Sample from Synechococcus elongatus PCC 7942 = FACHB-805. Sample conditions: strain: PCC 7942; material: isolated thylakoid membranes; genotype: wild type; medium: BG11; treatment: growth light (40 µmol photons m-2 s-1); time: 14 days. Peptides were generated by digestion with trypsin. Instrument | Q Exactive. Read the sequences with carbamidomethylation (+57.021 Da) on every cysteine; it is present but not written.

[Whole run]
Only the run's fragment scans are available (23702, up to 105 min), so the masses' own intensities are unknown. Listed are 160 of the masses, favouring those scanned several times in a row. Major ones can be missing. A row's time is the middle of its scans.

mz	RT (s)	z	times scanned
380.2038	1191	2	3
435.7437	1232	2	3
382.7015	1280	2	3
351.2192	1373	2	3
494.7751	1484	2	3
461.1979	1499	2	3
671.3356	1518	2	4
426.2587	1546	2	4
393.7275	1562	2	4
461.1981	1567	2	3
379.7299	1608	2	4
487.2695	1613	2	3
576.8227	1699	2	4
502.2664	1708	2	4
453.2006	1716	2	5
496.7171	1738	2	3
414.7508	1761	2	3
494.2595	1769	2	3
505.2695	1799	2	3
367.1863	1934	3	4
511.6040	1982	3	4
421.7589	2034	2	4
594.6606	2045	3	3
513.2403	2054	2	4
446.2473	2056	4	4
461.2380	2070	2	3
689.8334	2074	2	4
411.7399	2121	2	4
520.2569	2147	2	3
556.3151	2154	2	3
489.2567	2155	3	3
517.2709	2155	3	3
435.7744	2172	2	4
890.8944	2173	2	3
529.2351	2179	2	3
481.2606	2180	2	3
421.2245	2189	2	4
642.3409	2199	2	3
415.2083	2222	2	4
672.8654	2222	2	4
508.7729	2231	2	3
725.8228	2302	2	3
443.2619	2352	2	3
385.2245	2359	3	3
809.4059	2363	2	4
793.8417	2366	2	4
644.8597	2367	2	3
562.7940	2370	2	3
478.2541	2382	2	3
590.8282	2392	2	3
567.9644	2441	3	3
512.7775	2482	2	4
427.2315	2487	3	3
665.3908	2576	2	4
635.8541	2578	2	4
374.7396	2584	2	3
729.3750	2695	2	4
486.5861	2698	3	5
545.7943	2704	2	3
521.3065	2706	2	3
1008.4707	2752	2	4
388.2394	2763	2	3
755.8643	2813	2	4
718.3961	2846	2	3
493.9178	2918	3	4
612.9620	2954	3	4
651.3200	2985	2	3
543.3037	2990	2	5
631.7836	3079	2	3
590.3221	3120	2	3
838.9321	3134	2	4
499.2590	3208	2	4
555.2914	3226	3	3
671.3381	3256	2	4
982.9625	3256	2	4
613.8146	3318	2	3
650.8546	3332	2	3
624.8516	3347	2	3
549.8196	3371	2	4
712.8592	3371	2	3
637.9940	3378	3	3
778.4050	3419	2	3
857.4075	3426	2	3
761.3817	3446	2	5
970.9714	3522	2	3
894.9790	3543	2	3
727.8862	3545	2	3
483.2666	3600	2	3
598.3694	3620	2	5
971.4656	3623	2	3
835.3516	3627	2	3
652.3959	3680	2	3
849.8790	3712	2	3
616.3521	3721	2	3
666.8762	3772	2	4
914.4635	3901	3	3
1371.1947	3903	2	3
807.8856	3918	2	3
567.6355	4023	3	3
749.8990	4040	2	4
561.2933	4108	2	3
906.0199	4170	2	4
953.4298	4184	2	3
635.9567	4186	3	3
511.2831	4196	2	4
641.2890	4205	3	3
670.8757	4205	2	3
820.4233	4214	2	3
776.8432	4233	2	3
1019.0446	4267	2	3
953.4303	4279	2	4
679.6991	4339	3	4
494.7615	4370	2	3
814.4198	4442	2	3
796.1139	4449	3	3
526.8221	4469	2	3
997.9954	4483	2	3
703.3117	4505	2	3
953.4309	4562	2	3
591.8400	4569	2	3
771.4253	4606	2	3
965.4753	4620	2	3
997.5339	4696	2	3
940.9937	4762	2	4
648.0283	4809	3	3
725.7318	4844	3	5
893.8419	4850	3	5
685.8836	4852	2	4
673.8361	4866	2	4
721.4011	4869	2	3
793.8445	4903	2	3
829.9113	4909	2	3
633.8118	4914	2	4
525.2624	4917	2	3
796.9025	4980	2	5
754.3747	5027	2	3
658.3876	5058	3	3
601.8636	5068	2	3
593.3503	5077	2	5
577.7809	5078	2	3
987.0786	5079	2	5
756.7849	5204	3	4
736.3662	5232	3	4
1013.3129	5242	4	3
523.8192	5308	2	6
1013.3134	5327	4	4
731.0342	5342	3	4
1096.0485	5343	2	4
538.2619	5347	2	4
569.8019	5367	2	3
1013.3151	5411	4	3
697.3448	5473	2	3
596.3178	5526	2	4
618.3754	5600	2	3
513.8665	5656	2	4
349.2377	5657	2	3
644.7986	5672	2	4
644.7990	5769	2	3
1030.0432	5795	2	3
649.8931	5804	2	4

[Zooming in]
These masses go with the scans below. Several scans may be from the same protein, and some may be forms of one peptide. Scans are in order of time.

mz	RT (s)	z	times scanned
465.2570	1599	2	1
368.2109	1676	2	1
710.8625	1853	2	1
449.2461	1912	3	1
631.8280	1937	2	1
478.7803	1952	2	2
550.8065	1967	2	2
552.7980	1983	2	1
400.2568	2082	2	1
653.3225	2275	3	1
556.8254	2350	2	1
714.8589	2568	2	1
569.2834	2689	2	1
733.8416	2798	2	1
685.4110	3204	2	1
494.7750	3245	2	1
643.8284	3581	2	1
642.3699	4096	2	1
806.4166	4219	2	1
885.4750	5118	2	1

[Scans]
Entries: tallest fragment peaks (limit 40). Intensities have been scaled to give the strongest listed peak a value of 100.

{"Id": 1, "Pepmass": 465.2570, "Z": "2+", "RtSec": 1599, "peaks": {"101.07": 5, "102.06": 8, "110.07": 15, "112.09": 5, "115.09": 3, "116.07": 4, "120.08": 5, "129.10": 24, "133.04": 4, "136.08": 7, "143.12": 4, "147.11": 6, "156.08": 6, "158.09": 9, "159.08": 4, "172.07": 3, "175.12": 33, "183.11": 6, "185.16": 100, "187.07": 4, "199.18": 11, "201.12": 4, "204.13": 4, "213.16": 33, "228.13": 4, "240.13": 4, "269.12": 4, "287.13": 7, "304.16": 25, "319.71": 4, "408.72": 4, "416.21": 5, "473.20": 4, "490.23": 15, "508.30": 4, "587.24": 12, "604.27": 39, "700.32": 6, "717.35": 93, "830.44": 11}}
Explained peaks: 175.12 y(1) | 304.16 y(2) | 490.23 y(4) | 604.27 y(5) | 717.35 y(6) | 830.44 y(7) | 213.16 b(2) | 158.09 y(1)-NH3 | 287.13 y(2)-NH3 | 473.20 y(4)-NH3 | 587.24 y(5)-NH3 | 700.32 y(6)-NH3 | 185.16 a(2) | 159.08 int GE-CO | 172.07 int NG | 187.07 int GE | 228.13 int LN | 102.06 imm E | 112.09 imm R-NH3
Putative IDs:
  VILNGEER: 0.99
From: Dihydroxy-acid dehydratase (ilvD, Q31QL1)

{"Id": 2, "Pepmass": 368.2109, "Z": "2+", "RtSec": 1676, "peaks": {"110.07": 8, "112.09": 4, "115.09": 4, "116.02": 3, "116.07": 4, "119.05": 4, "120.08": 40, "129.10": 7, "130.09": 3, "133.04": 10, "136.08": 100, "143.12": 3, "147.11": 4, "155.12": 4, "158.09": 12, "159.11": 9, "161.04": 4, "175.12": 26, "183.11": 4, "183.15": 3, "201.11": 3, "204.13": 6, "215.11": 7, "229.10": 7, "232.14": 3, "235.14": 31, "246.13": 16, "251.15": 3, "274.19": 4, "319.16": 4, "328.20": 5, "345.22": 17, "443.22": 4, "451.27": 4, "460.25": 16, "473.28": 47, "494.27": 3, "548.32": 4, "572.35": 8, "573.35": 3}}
Explained peaks: 175.12 y(1) | 232.14 y(2) | 345.22 y(3) | 473.28 y(5) | 572.35 y(6) | 158.09 y(1)-NH3 | 215.11 y(2)-NH3 | 328.20 y(3)-NH3 | 235.14 a(2) | 112.09 imm R-NH3 | 136.08 imm Y
Putative IDs:
  YVGALGR: 0.98
From: ABC-transporter membrane fusion protein (Synpcc7942_1224, Q31NW5)

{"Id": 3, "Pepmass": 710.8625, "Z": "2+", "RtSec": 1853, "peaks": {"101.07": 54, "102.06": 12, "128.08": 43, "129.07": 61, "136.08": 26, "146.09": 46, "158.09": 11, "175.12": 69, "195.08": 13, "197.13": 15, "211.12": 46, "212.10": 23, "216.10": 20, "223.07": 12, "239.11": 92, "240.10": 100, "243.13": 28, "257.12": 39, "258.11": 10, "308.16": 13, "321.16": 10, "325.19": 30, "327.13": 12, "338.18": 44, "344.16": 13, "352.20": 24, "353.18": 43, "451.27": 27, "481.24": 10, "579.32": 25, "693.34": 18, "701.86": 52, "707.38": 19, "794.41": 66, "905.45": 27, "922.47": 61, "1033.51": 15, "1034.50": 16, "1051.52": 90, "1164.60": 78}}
Explained peaks: 175.12 y(1) | 338.18 y(2) | 451.27 y(3) | 579.32 y(4) | 707.38 y(5) | 794.41 y(6) | 922.47 y(7) | 1051.52 y(8) | 1164.60 y(9) | 257.12 b(2) | 158.09 y(1)-NH3 | 321.16 y(2)-NH3 | 905.45 y(7)-NH3 | 1033.51 y(8)-H2O | 239.11 b(2)-H2O | 240.10 b(2)-NH3 | 352.20 b(3)-H2O | 353.18 b(3)-NH3 | 481.24 b(4)-H2O | 101.07 a(1) | 701.86 precursor-H2O(2+) | 216.10 int QS | 243.13 int IE | 258.11 int EQ | 344.16 int QSQ | 102.06 imm E | 136.08 imm Y | 1034.50 y(8)-H2O iso1
Putative IDs:
  QQIEQSQQLYR: 0.99
From: TIGR04376 family protein (Synpcc7942_1701, Q31MI8)

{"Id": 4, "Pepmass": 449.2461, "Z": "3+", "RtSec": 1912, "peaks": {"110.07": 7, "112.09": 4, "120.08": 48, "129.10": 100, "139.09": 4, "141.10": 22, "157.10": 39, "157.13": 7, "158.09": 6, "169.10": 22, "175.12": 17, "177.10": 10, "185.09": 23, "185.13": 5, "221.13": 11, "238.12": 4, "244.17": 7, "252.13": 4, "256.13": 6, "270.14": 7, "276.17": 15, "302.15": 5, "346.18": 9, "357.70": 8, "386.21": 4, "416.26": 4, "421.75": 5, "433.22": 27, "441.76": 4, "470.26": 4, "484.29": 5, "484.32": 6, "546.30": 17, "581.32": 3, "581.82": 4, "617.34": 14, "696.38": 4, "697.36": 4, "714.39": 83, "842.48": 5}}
Explained peaks: 175.12 y(1) | 346.18 y(3) | 433.22 y(4) | 546.30 y(5) | 617.34 y(6) | 714.39 y(7) | 357.70 y(7)(2+) | 842.48 y(8) | 421.75 y(8)(2+) | 581.32 y(11)(2+) | 185.09 b(2) | 256.13 b(3) | 158.09 y(1)-NH3 | 696.38 y(7)-H2O | 697.36 y(7)-NH3 | 238.12 b(3)-H2O | 157.10 a(2) | 141.10 int PA-CO | 157.13 int AL-CO | 169.10 int PA | 185.13 int AL | 252.13 int PAT-H2O | 270.14 int PAT | 276.17 int FK | 112.09 imm R-NH3 | 120.08 imm F | 581.82 y(11)(2+) iso1
Putative IDs:
  SPATFKPALSGNR: 0.99
From: ABC-transporter membrane fusion protein (Synpcc7942_1224, Q31NW5)

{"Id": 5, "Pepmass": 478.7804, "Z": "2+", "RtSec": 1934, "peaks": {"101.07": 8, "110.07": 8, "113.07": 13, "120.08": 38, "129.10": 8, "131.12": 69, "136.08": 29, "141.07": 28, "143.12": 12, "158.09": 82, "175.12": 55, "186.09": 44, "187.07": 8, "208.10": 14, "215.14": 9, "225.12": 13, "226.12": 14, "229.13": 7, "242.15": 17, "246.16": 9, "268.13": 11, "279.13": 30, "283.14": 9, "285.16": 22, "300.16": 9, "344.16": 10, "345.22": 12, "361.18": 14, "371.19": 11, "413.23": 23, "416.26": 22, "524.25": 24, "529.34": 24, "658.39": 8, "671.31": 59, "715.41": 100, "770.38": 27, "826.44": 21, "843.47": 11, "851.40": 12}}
Explained peaks: 175.12 y(1) | 246.16 y(2) | 345.22 y(3) | 416.26 y(4) | 529.34 y(5) | 658.39 y(6) | 715.41 y(7) | 843.47 y(8) | 242.15 b(2) | 158.09 y(1)-NH3 | 229.13 y(2)-NH3 | 826.44 y(8)-NH3 | 413.23 y(8)-H2O(2+) | 225.12 b(2)-NH3 | 186.09 int QG | 187.07 int GE | 300.16 int GEL | 371.19 int GELA | 101.07 imm Q
Putative IDs:
  LQGELAVAR: 0.99
From: ABC-transporter membrane fusion protein (Synpcc7942_1224, Q31NW5)

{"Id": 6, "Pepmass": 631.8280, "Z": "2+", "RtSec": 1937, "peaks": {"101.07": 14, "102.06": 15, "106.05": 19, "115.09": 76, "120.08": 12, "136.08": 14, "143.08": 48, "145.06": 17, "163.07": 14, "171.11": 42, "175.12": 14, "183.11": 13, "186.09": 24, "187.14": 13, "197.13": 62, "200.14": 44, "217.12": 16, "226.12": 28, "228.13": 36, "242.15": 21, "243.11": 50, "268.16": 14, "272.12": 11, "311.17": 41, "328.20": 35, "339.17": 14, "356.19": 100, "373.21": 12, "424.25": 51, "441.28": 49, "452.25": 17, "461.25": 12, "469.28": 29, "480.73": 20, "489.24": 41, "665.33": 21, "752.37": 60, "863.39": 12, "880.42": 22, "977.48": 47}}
Explained peaks: 175.12 y(1) | 461.25 y(4) | 665.33 y(6) | 752.37 y(7) | 880.42 y(8) | 977.48 y(9) | 489.24 y(9)(2+) | 863.39 y(8)-NH3 | 480.73 y(9)-NH3(2+) | 197.13 b(2)-H2O | 268.16 b(3)-H2O | 187.14 a(2) | 101.07 imm Q | 120.08 imm F
Putative IDs:
  LTAPQSGFSQAR: 0.98
From: ABC-transporter membrane fusion protein (Synpcc7942_1224, Q31NW5)

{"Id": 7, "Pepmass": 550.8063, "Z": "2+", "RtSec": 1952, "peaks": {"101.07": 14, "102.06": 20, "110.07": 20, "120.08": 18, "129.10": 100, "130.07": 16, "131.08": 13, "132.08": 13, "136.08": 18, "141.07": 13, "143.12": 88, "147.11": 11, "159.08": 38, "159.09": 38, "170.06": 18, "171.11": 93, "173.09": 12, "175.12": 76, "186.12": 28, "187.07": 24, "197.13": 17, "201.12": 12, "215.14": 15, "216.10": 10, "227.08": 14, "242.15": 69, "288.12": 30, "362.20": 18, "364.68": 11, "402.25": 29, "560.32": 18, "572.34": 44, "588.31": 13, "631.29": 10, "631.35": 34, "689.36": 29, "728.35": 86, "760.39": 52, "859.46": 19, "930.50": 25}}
Explained peaks: 175.12 y(1) | 402.25 y(3) | 588.31 y(5) | 689.36 y(6) | 760.39 y(7) | 859.46 y(8) | 930.50 y(9) | 171.11 b(2) | 242.15 b(3) | 143.12 a(2) | 159.08 int AD-CO | 173.09 int AT | 187.07 int AD | 288.12 int TAD
Putative IDs:
  AVAVATADLNR: 0.99
From: ABC-transporter membrane fusion protein (Synpcc7942_1224, Q31NW5)

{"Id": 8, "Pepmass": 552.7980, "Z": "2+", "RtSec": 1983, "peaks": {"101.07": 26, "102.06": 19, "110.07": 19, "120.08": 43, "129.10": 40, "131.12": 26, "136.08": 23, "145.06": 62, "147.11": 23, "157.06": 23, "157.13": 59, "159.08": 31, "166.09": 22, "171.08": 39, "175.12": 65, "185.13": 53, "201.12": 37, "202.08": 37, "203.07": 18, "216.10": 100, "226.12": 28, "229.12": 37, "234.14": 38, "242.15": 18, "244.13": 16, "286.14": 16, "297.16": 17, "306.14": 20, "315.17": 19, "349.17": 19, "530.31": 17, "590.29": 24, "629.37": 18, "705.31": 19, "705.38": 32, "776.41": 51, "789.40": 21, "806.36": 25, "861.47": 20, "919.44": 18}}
Explained peaks: 147.11 y(1) | 234.14 y(2) | 349.17 y(3) | 705.38 y(7) | 776.41 y(8) | 145.06 b(2) | 216.10 b(3) | 129.10 y(1)-H2O | 226.12 int AAT-H2O | 242.15 int GAI | 244.13 int AAT | 315.17 int AATA
Putative IDs:
  SGAIAATALDSK: 0.99
From: ABC-transporter membrane fusion protein (Synpcc7942_1224, Q31NW5)

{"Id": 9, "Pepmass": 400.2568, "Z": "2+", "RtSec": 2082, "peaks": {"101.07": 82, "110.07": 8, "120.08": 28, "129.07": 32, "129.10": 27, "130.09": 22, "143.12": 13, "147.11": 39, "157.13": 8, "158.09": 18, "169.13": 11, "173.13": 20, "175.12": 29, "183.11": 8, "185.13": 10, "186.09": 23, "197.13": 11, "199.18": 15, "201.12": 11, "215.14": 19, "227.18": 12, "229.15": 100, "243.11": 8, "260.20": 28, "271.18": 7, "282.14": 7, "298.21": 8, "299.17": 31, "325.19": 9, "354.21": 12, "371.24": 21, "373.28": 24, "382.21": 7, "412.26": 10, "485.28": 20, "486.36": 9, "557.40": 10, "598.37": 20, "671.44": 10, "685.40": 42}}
Explained peaks: 147.11 y(1) | 260.20 y(2) | 671.44 y(6) | 186.09 b(2) | 299.17 b(3) | 412.26 b(4) | 129.10 y(1)-H2O | 130.09 y(1)-NH3 | 282.14 b(3)-NH3 | 101.07 a(1) | 158.09 a(2) | 271.18 a(3)
Putative IDs:
  QGLIQLK: 0.95
From: Diguanylate cyclase/phosphodiesterase (GGDEF & EAL domains) with PAS/PAC sensor(S) (Synpcc7942_1382, Q31NF7)

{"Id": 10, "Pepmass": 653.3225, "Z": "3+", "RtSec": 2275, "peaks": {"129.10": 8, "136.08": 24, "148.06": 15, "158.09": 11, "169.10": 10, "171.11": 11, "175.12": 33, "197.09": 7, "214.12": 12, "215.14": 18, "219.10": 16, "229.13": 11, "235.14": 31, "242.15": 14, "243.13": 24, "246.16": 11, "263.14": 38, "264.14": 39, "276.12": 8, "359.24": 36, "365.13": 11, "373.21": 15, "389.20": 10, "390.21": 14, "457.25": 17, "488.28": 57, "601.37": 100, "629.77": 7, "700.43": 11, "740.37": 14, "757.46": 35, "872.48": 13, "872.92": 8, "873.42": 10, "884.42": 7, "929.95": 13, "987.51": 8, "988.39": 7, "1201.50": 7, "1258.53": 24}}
Explained peaks: 175.12 y(1) | 246.16 y(2) | 359.24 y(3) | 488.28 y(4) | 601.37 y(5) | 700.43 y(6) | 757.46 y(7) | 872.48 y(8) | 987.51 y(9) | 872.92 y(17)(2+) | 929.95 y(18)(2+) | 214.12 b(2) | 457.25 b(4) | 229.13 b(4)(2+) | 740.37 b(7) | 884.42 b(9) | 1201.50 b(12) | 1258.53 b(13) | 629.77 b(13)(2+) | 158.09 y(1)-NH3 | 197.09 b(2)-NH3 | 215.14 int IE-CO | 243.13 int IE | 873.42 y(17)(2+) iso1
Putative IDs:
  VNSRPGESGSDDGVIELAR: 0.99
From: ABC-transporter membrane fusion protein (Synpcc7942_1224, Q31NW5)

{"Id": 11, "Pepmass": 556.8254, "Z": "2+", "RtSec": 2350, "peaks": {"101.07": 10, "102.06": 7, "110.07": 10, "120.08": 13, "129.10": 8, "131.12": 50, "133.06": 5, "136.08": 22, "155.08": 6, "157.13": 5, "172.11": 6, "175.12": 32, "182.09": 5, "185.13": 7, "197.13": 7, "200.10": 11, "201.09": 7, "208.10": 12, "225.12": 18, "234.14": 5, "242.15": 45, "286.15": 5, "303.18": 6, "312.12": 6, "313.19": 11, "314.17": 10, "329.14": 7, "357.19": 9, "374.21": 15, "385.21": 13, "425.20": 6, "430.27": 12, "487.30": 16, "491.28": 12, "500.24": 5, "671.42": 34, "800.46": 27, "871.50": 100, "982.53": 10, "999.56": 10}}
Explained peaks: 175.12 y(1) | 303.18 y(2) | 374.21 y(3) | 487.30 y(4) | 671.42 y(6) | 800.46 y(7) | 871.50 y(8) | 999.56 y(9) | 242.15 b(2) | 313.19 b(3) | 286.15 y(2)-NH3 | 357.19 y(3)-NH3 | 982.53 y(9)-NH3 | 491.28 y(9)-H2O(2+) | 225.12 b(2)-NH3 | 425.20 b(4)-NH3 | 157.13 int LA-CO | 172.11 int QA-CO | 185.13 int LA | 200.10 int QA | 201.09 int AE | 314.17 int AEL | 329.14 int QAE | 385.21 int AELA | 101.07 imm Q | 102.06 imm E
Putative IDs:
  IQAELAIAQR: 0.99
From: ABC-transporter membrane fusion protein (Synpcc7942_1224, Q31NW5)

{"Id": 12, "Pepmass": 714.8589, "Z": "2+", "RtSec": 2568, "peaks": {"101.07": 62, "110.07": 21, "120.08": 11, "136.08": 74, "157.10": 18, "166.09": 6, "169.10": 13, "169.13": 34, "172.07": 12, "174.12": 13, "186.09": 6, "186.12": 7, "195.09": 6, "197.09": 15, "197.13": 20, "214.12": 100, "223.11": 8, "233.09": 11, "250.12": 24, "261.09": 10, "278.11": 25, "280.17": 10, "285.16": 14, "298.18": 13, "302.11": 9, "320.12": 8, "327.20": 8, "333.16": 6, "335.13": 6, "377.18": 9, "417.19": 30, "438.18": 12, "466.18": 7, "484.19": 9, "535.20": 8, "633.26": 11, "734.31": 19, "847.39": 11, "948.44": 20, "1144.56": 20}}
Explained peaks: 166.09 y(1) | 223.11 y(2) | 417.19 y(4) | 633.26 y(6) | 734.31 y(7) | 847.39 y(8) | 948.44 y(9) | 1144.56 y(11) | 157.10 b(2) | 285.16 b(3) | 280.17 int PVT-H2O | 298.18 int PVT | 101.07 imm Q | 110.07 imm H | 120.08 imm F
Putative IDs:
  VGQPVTITSEHGGF: 0.99
From: ABC-transporter membrane fusion protein (Synpcc7942_1224, Q31NW5)

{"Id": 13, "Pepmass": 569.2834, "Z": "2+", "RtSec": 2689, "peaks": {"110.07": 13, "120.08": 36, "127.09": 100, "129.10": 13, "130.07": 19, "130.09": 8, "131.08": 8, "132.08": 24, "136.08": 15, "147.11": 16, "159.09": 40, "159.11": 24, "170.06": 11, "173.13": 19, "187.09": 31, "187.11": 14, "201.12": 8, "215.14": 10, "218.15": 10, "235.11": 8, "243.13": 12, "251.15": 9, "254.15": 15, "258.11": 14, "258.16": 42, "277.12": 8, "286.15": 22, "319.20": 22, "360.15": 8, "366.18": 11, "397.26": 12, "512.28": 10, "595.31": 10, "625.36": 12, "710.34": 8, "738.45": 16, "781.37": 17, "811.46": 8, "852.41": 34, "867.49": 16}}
Explained peaks: 147.11 y(1) | 218.15 y(2) | 319.20 y(3) | 595.31 y(5) | 710.34 y(6) | 781.37 y(7) | 852.41 y(8) | 286.15 b(2) | 129.10 y(1)-H2O | 130.09 y(1)-NH3 | 201.12 y(2)-NH3 | 258.16 a(2) | 258.11 int AAD | 120.08 imm F | 159.09 imm W
Putative IDs:
  VWAADFETAK: 0.99
From: Uncharacterized protein (Synpcc7942_2376, Q31KL3)

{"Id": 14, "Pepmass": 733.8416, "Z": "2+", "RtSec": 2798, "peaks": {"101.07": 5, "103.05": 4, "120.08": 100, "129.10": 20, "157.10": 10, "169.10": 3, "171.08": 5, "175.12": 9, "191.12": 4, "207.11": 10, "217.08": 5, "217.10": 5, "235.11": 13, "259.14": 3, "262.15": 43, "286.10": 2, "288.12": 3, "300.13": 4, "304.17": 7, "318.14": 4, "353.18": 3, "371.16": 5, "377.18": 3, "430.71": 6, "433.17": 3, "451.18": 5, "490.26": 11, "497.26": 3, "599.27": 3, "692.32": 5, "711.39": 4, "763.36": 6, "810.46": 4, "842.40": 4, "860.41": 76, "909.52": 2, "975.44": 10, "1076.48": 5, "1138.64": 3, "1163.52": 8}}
Explained peaks: 175.12 y(1) | 262.15 y(2) | 377.18 y(3) | 490.26 y(4) | 692.32 y(6) | 763.36 y(7) | 860.41 y(8) | 430.71 y(8)(2+) | 975.44 y(9) | 1076.48 y(10) | 1163.52 y(11) | 157.10 b(2) | 304.17 b(3) | 842.40 y(8)-H2O | 129.10 a(2) | 169.10 int PA | 207.11 int FS-CO | 217.08 int TD | 217.10 int FS-H2O | 235.11 int FS | 371.16 int DPAS | 451.18 int FSTD | 599.27 int PASDID | 120.08 imm F
Putative IDs:
  GVFSTDPASDIDSR: 0.99
From: ABC-transporter membrane fusion protein (Synpcc7942_1224, Q31NW5)
Probably co-isolated: AFQQDPTFQTQVVLTGQHR [z=3] - 497.26 y(4) | 711.39 y(6) | 810.46 y(7) | 909.52 y(8) | 1138.64 y(10)

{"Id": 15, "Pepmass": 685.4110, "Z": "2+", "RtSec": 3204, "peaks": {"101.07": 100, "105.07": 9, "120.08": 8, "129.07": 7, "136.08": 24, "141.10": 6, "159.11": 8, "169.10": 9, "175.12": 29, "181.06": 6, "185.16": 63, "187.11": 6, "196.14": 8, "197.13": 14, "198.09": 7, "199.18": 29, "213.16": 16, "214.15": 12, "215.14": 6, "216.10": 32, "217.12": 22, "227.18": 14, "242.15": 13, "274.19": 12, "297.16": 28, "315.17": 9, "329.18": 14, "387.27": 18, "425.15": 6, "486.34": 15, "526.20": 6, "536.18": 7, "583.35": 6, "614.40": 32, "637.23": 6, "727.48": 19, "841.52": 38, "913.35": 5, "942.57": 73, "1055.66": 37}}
Explained peaks: 175.12 y(1) | 274.19 y(2) | 387.27 y(3) | 486.34 y(4) | 614.40 y(5) | 727.48 y(6) | 841.52 y(7) | 942.57 y(8) | 1055.66 y(9) | 187.11 b(2) | 315.17 b(3) | 583.35 y(10)-H2O(2+) | 169.10 b(2)-H2O | 297.16 b(3)-H2O | 159.11 a(2) | 185.16 int VL-CO | 197.13 int LT-H2O | 198.09 int SQ-H2O | 213.16 int VL | 214.15 int QL-CO | 215.14 int LT | 216.10 int SQ | 242.15 int QL | 329.18 int SQL | 101.07 imm Q
Putative IDs:
  VSQLTNLQVLVR: 0.99
From: ABC-transporter membrane fusion protein (Synpcc7942_1224, Q31NW5)

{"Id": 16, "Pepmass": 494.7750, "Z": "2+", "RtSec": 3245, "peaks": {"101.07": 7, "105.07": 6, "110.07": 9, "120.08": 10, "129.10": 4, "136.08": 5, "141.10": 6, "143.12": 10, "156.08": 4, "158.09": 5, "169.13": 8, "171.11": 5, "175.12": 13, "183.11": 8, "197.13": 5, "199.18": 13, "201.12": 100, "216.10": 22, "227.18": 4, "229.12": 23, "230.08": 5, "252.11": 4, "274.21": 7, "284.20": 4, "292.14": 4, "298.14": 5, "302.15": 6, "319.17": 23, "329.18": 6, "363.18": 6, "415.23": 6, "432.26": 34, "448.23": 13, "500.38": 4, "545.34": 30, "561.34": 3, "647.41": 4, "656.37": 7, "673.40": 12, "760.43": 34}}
Explained peaks: 175.12 y(1) | 319.17 y(3) | 432.26 y(4) | 545.34 y(5) | 673.40 y(6) | 760.43 y(7) | 229.12 b(2) | 158.09 y(1)-NH3 | 302.15 y(3)-NH3 | 415.23 y(4)-NH3 | 656.37 y(6)-NH3 | 298.14 b(3)-H2O | 201.12 a(2) | 143.12 int LG-CO | 171.11 int LG | 199.18 int IL-CO | 216.10 int SQ | 227.18 int IL | 284.20 int ILG | 329.18 int LSQ | 101.07 imm Q
Putative IDs:
  DLSQILGSR: 0.99
From: Dihydroxy-acid dehydratase (ilvD, Q31QL1)

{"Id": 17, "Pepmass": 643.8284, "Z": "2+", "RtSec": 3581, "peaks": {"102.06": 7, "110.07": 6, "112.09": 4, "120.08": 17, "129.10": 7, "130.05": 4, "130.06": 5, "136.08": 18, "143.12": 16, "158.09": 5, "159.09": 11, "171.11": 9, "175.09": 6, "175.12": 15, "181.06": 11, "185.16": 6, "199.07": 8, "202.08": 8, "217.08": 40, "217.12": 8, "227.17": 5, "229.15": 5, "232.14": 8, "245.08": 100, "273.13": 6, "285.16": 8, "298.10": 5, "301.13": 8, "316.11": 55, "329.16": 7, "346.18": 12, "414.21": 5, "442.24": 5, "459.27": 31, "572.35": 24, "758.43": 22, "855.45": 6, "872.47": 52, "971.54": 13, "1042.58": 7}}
Explained peaks: 175.12 y(1) | 232.14 y(2) | 346.18 y(3) | 459.27 y(4) | 572.35 y(5) | 758.43 y(6) | 872.47 y(7) | 971.54 y(8) | 1042.58 y(9) | 245.08 b(2) | 316.11 b(3) | 158.09 y(1)-NH3 | 329.16 y(3)-NH3 | 442.24 y(4)-NH3 | 855.45 y(7)-NH3 | 298.10 b(3)-H2O | 217.08 a(2) | 143.12 int AV-CO | 171.11 int AV | 227.17 int IL | 273.13 int NW-CO | 285.16 int AVN | 301.13 int NW | 414.21 int NWI | 102.06 imm E | 112.09 imm R-NH3 | 159.09 imm W
Putative IDs:
  DEAVNWILNGR: 0.99
From: Dihydroxy-acid dehydratase (ilvD, Q31QL1)

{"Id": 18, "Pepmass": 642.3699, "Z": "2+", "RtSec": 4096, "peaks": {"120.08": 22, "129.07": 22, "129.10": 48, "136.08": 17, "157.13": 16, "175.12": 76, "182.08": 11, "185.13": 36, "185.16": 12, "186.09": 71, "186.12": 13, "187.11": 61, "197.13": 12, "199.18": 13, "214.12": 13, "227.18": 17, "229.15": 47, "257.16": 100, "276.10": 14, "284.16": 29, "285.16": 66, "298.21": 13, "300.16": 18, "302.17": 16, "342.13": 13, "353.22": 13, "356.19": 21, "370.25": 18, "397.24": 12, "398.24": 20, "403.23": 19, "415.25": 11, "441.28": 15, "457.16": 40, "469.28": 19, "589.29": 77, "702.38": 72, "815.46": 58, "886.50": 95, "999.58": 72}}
Explained peaks: 175.12 y(1) | 403.23 y(3) | 589.29 y(5) | 702.38 y(6) | 815.46 y(7) | 886.50 y(8) | 999.58 y(9) | 129.07 b(2) | 186.09 b(3) | 285.16 b(4) | 398.24 b(5) | 469.28 b(6) | 257.16 a(4) | 370.25 a(5) | 441.28 a(6) | 157.13 int IA-CO | 185.13 int IA | 199.18 int IL-CO | 214.12 int GGV | 227.18 int IL | 298.21 int IAI | 300.16 int LGE
Putative IDs:
  AGGVIAILGELDR: 0.99
From: Dihydroxy-acid dehydratase (ilvD, Q31QL1)

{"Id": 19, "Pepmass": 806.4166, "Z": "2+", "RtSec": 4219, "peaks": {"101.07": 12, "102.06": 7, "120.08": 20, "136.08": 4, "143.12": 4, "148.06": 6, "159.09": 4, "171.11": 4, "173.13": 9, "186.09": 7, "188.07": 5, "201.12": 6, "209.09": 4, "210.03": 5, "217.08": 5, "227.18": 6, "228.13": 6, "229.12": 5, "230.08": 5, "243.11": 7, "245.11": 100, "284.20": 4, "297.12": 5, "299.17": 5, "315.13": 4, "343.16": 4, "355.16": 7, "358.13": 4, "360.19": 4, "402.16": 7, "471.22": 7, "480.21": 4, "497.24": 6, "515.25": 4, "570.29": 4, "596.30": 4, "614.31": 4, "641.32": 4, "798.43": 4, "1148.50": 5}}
Explained peaks: 148.06 y(1) | 245.11 y(2) | 614.31 b(6) | 798.43 b(8) | 355.16 b(4)-H2O | 596.30 b(6)-H2O | 284.20 int LAV | 297.12 int EGQ-H2O | 299.17 int GQI | 315.13 int EGQ | 343.16 int LDN | 358.13 int DNQ | 402.16 int SEGQ | 471.22 int LDNQ | 101.07 imm Q | 102.06 imm E
Putative IDs:
  VSEGQILAVLDNQPE: 0.85
From: ABC-transporter membrane fusion protein (Synpcc7942_1224, Q31NW5)

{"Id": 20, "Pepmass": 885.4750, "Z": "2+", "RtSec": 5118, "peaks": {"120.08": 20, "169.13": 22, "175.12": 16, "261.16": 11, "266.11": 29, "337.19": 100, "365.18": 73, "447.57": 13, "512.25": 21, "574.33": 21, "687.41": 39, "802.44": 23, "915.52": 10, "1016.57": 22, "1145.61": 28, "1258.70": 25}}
Explained peaks: 175.12 y(1) | 574.33 y(5) | 687.41 y(6) | 802.44 y(7) | 915.52 y(8) | 1016.57 y(9) | 1145.61 y(10) | 1258.70 y(11) | 266.11 b(3) | 365.18 b(4) | 512.25 b(5) | 337.19 a(4) | 261.16 int FL | 120.08 imm F
Putative IDs:
  (-17.03)-QGPVFLETIDLGTLQR: 0.99
From: Uncharacterized protein (Synpcc7942_2376, Q31KL3)

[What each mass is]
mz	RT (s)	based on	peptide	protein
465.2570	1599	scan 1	VILNGEER	ilvD
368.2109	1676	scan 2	YVGALGR	ABC-transporter membrane fusion protein (Q31NW5)
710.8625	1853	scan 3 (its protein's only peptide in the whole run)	QQIEQSQQLYR	TIGR04376 family protein (Q31MI8) (rests on one peptide)
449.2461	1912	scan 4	SPATFKPALSGNR	ABC-transporter membrane fusion protein (Q31NW5)
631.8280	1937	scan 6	LTAPQSGFSQAR	ABC-transporter membrane fusion protein (Q31NW5)
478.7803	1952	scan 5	LQGELAVAR	ABC-transporter membrane fusion protein (Q31NW5)
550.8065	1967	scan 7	AVAVATADLNR	ABC-transporter membrane fusion protein (Q31NW5)
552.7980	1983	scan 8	SGAIAATALDSK	ABC-transporter membrane fusion protein (Q31NW5)
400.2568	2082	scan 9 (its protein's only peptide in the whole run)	QGLIQLK	Diguanylate cyclase/phosphodiesterase (GGDEF & EAL domains) with PAS/PAC sensor(S) (Q31NF7) (rests on one peptide)
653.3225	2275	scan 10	VNSRPGESGSDDGVIELAR	ABC-transporter membrane fusion protein (Q31NW5)
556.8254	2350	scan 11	IQAELAIAQR	ABC-transporter membrane fusion protein (Q31NW5)
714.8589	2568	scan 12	VGQPVTITSEHGGF	ABC-transporter membrane fusion protein (Q31NW5)
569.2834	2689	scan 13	VWAADFETAK	Uncharacterized protein (Q31KL3)
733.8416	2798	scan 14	GVFSTDPASDIDSR	ABC-transporter membrane fusion protein (Q31NW5)
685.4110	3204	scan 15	VSQLTNLQVLVR	ABC-transporter membrane fusion protein (Q31NW5)
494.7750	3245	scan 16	DLSQILGSR	ilvD
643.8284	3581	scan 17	DEAVNWILNGR	ilvD
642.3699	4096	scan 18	AGGVIAILGELDR	ilvD
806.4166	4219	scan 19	VSEGQILAVLDNQPE	ABC-transporter membrane fusion protein (Q31NW5)
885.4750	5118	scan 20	(-17.03)-QGPVFLETIDLGTLQR	Uncharacterized protein (Q31KL3)

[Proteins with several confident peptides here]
- Scans 1, 16, 17 and 18: 4 peptides of Dihydroxy-acid dehydratase (ilvD, Q31QL1). These scans cover residues 153-160, 329-341, 460-470 and 611-619 of its 619 residues.
- Scans 2, 4, 5, 6, 7, 8, 10, 11, 12, 14, 15 and 19: 12 peptides of ABC-transporter membrane fusion protein (Synpcc7942_1224, Q31NW5). These scans cover residues 6-18, 59-65, 75-86, 98-112, 123-133, 153-162, 173-184, 191-199, 250-268, 288-301, 320-333 and 349-360 of its 366 residues.
- Scans 13 and 20: 2 peptides of Uncharacterized protein (Synpcc7942_2376, Q31KL3). These scans cover residues 33-42 and 64-79 of its 136 residues.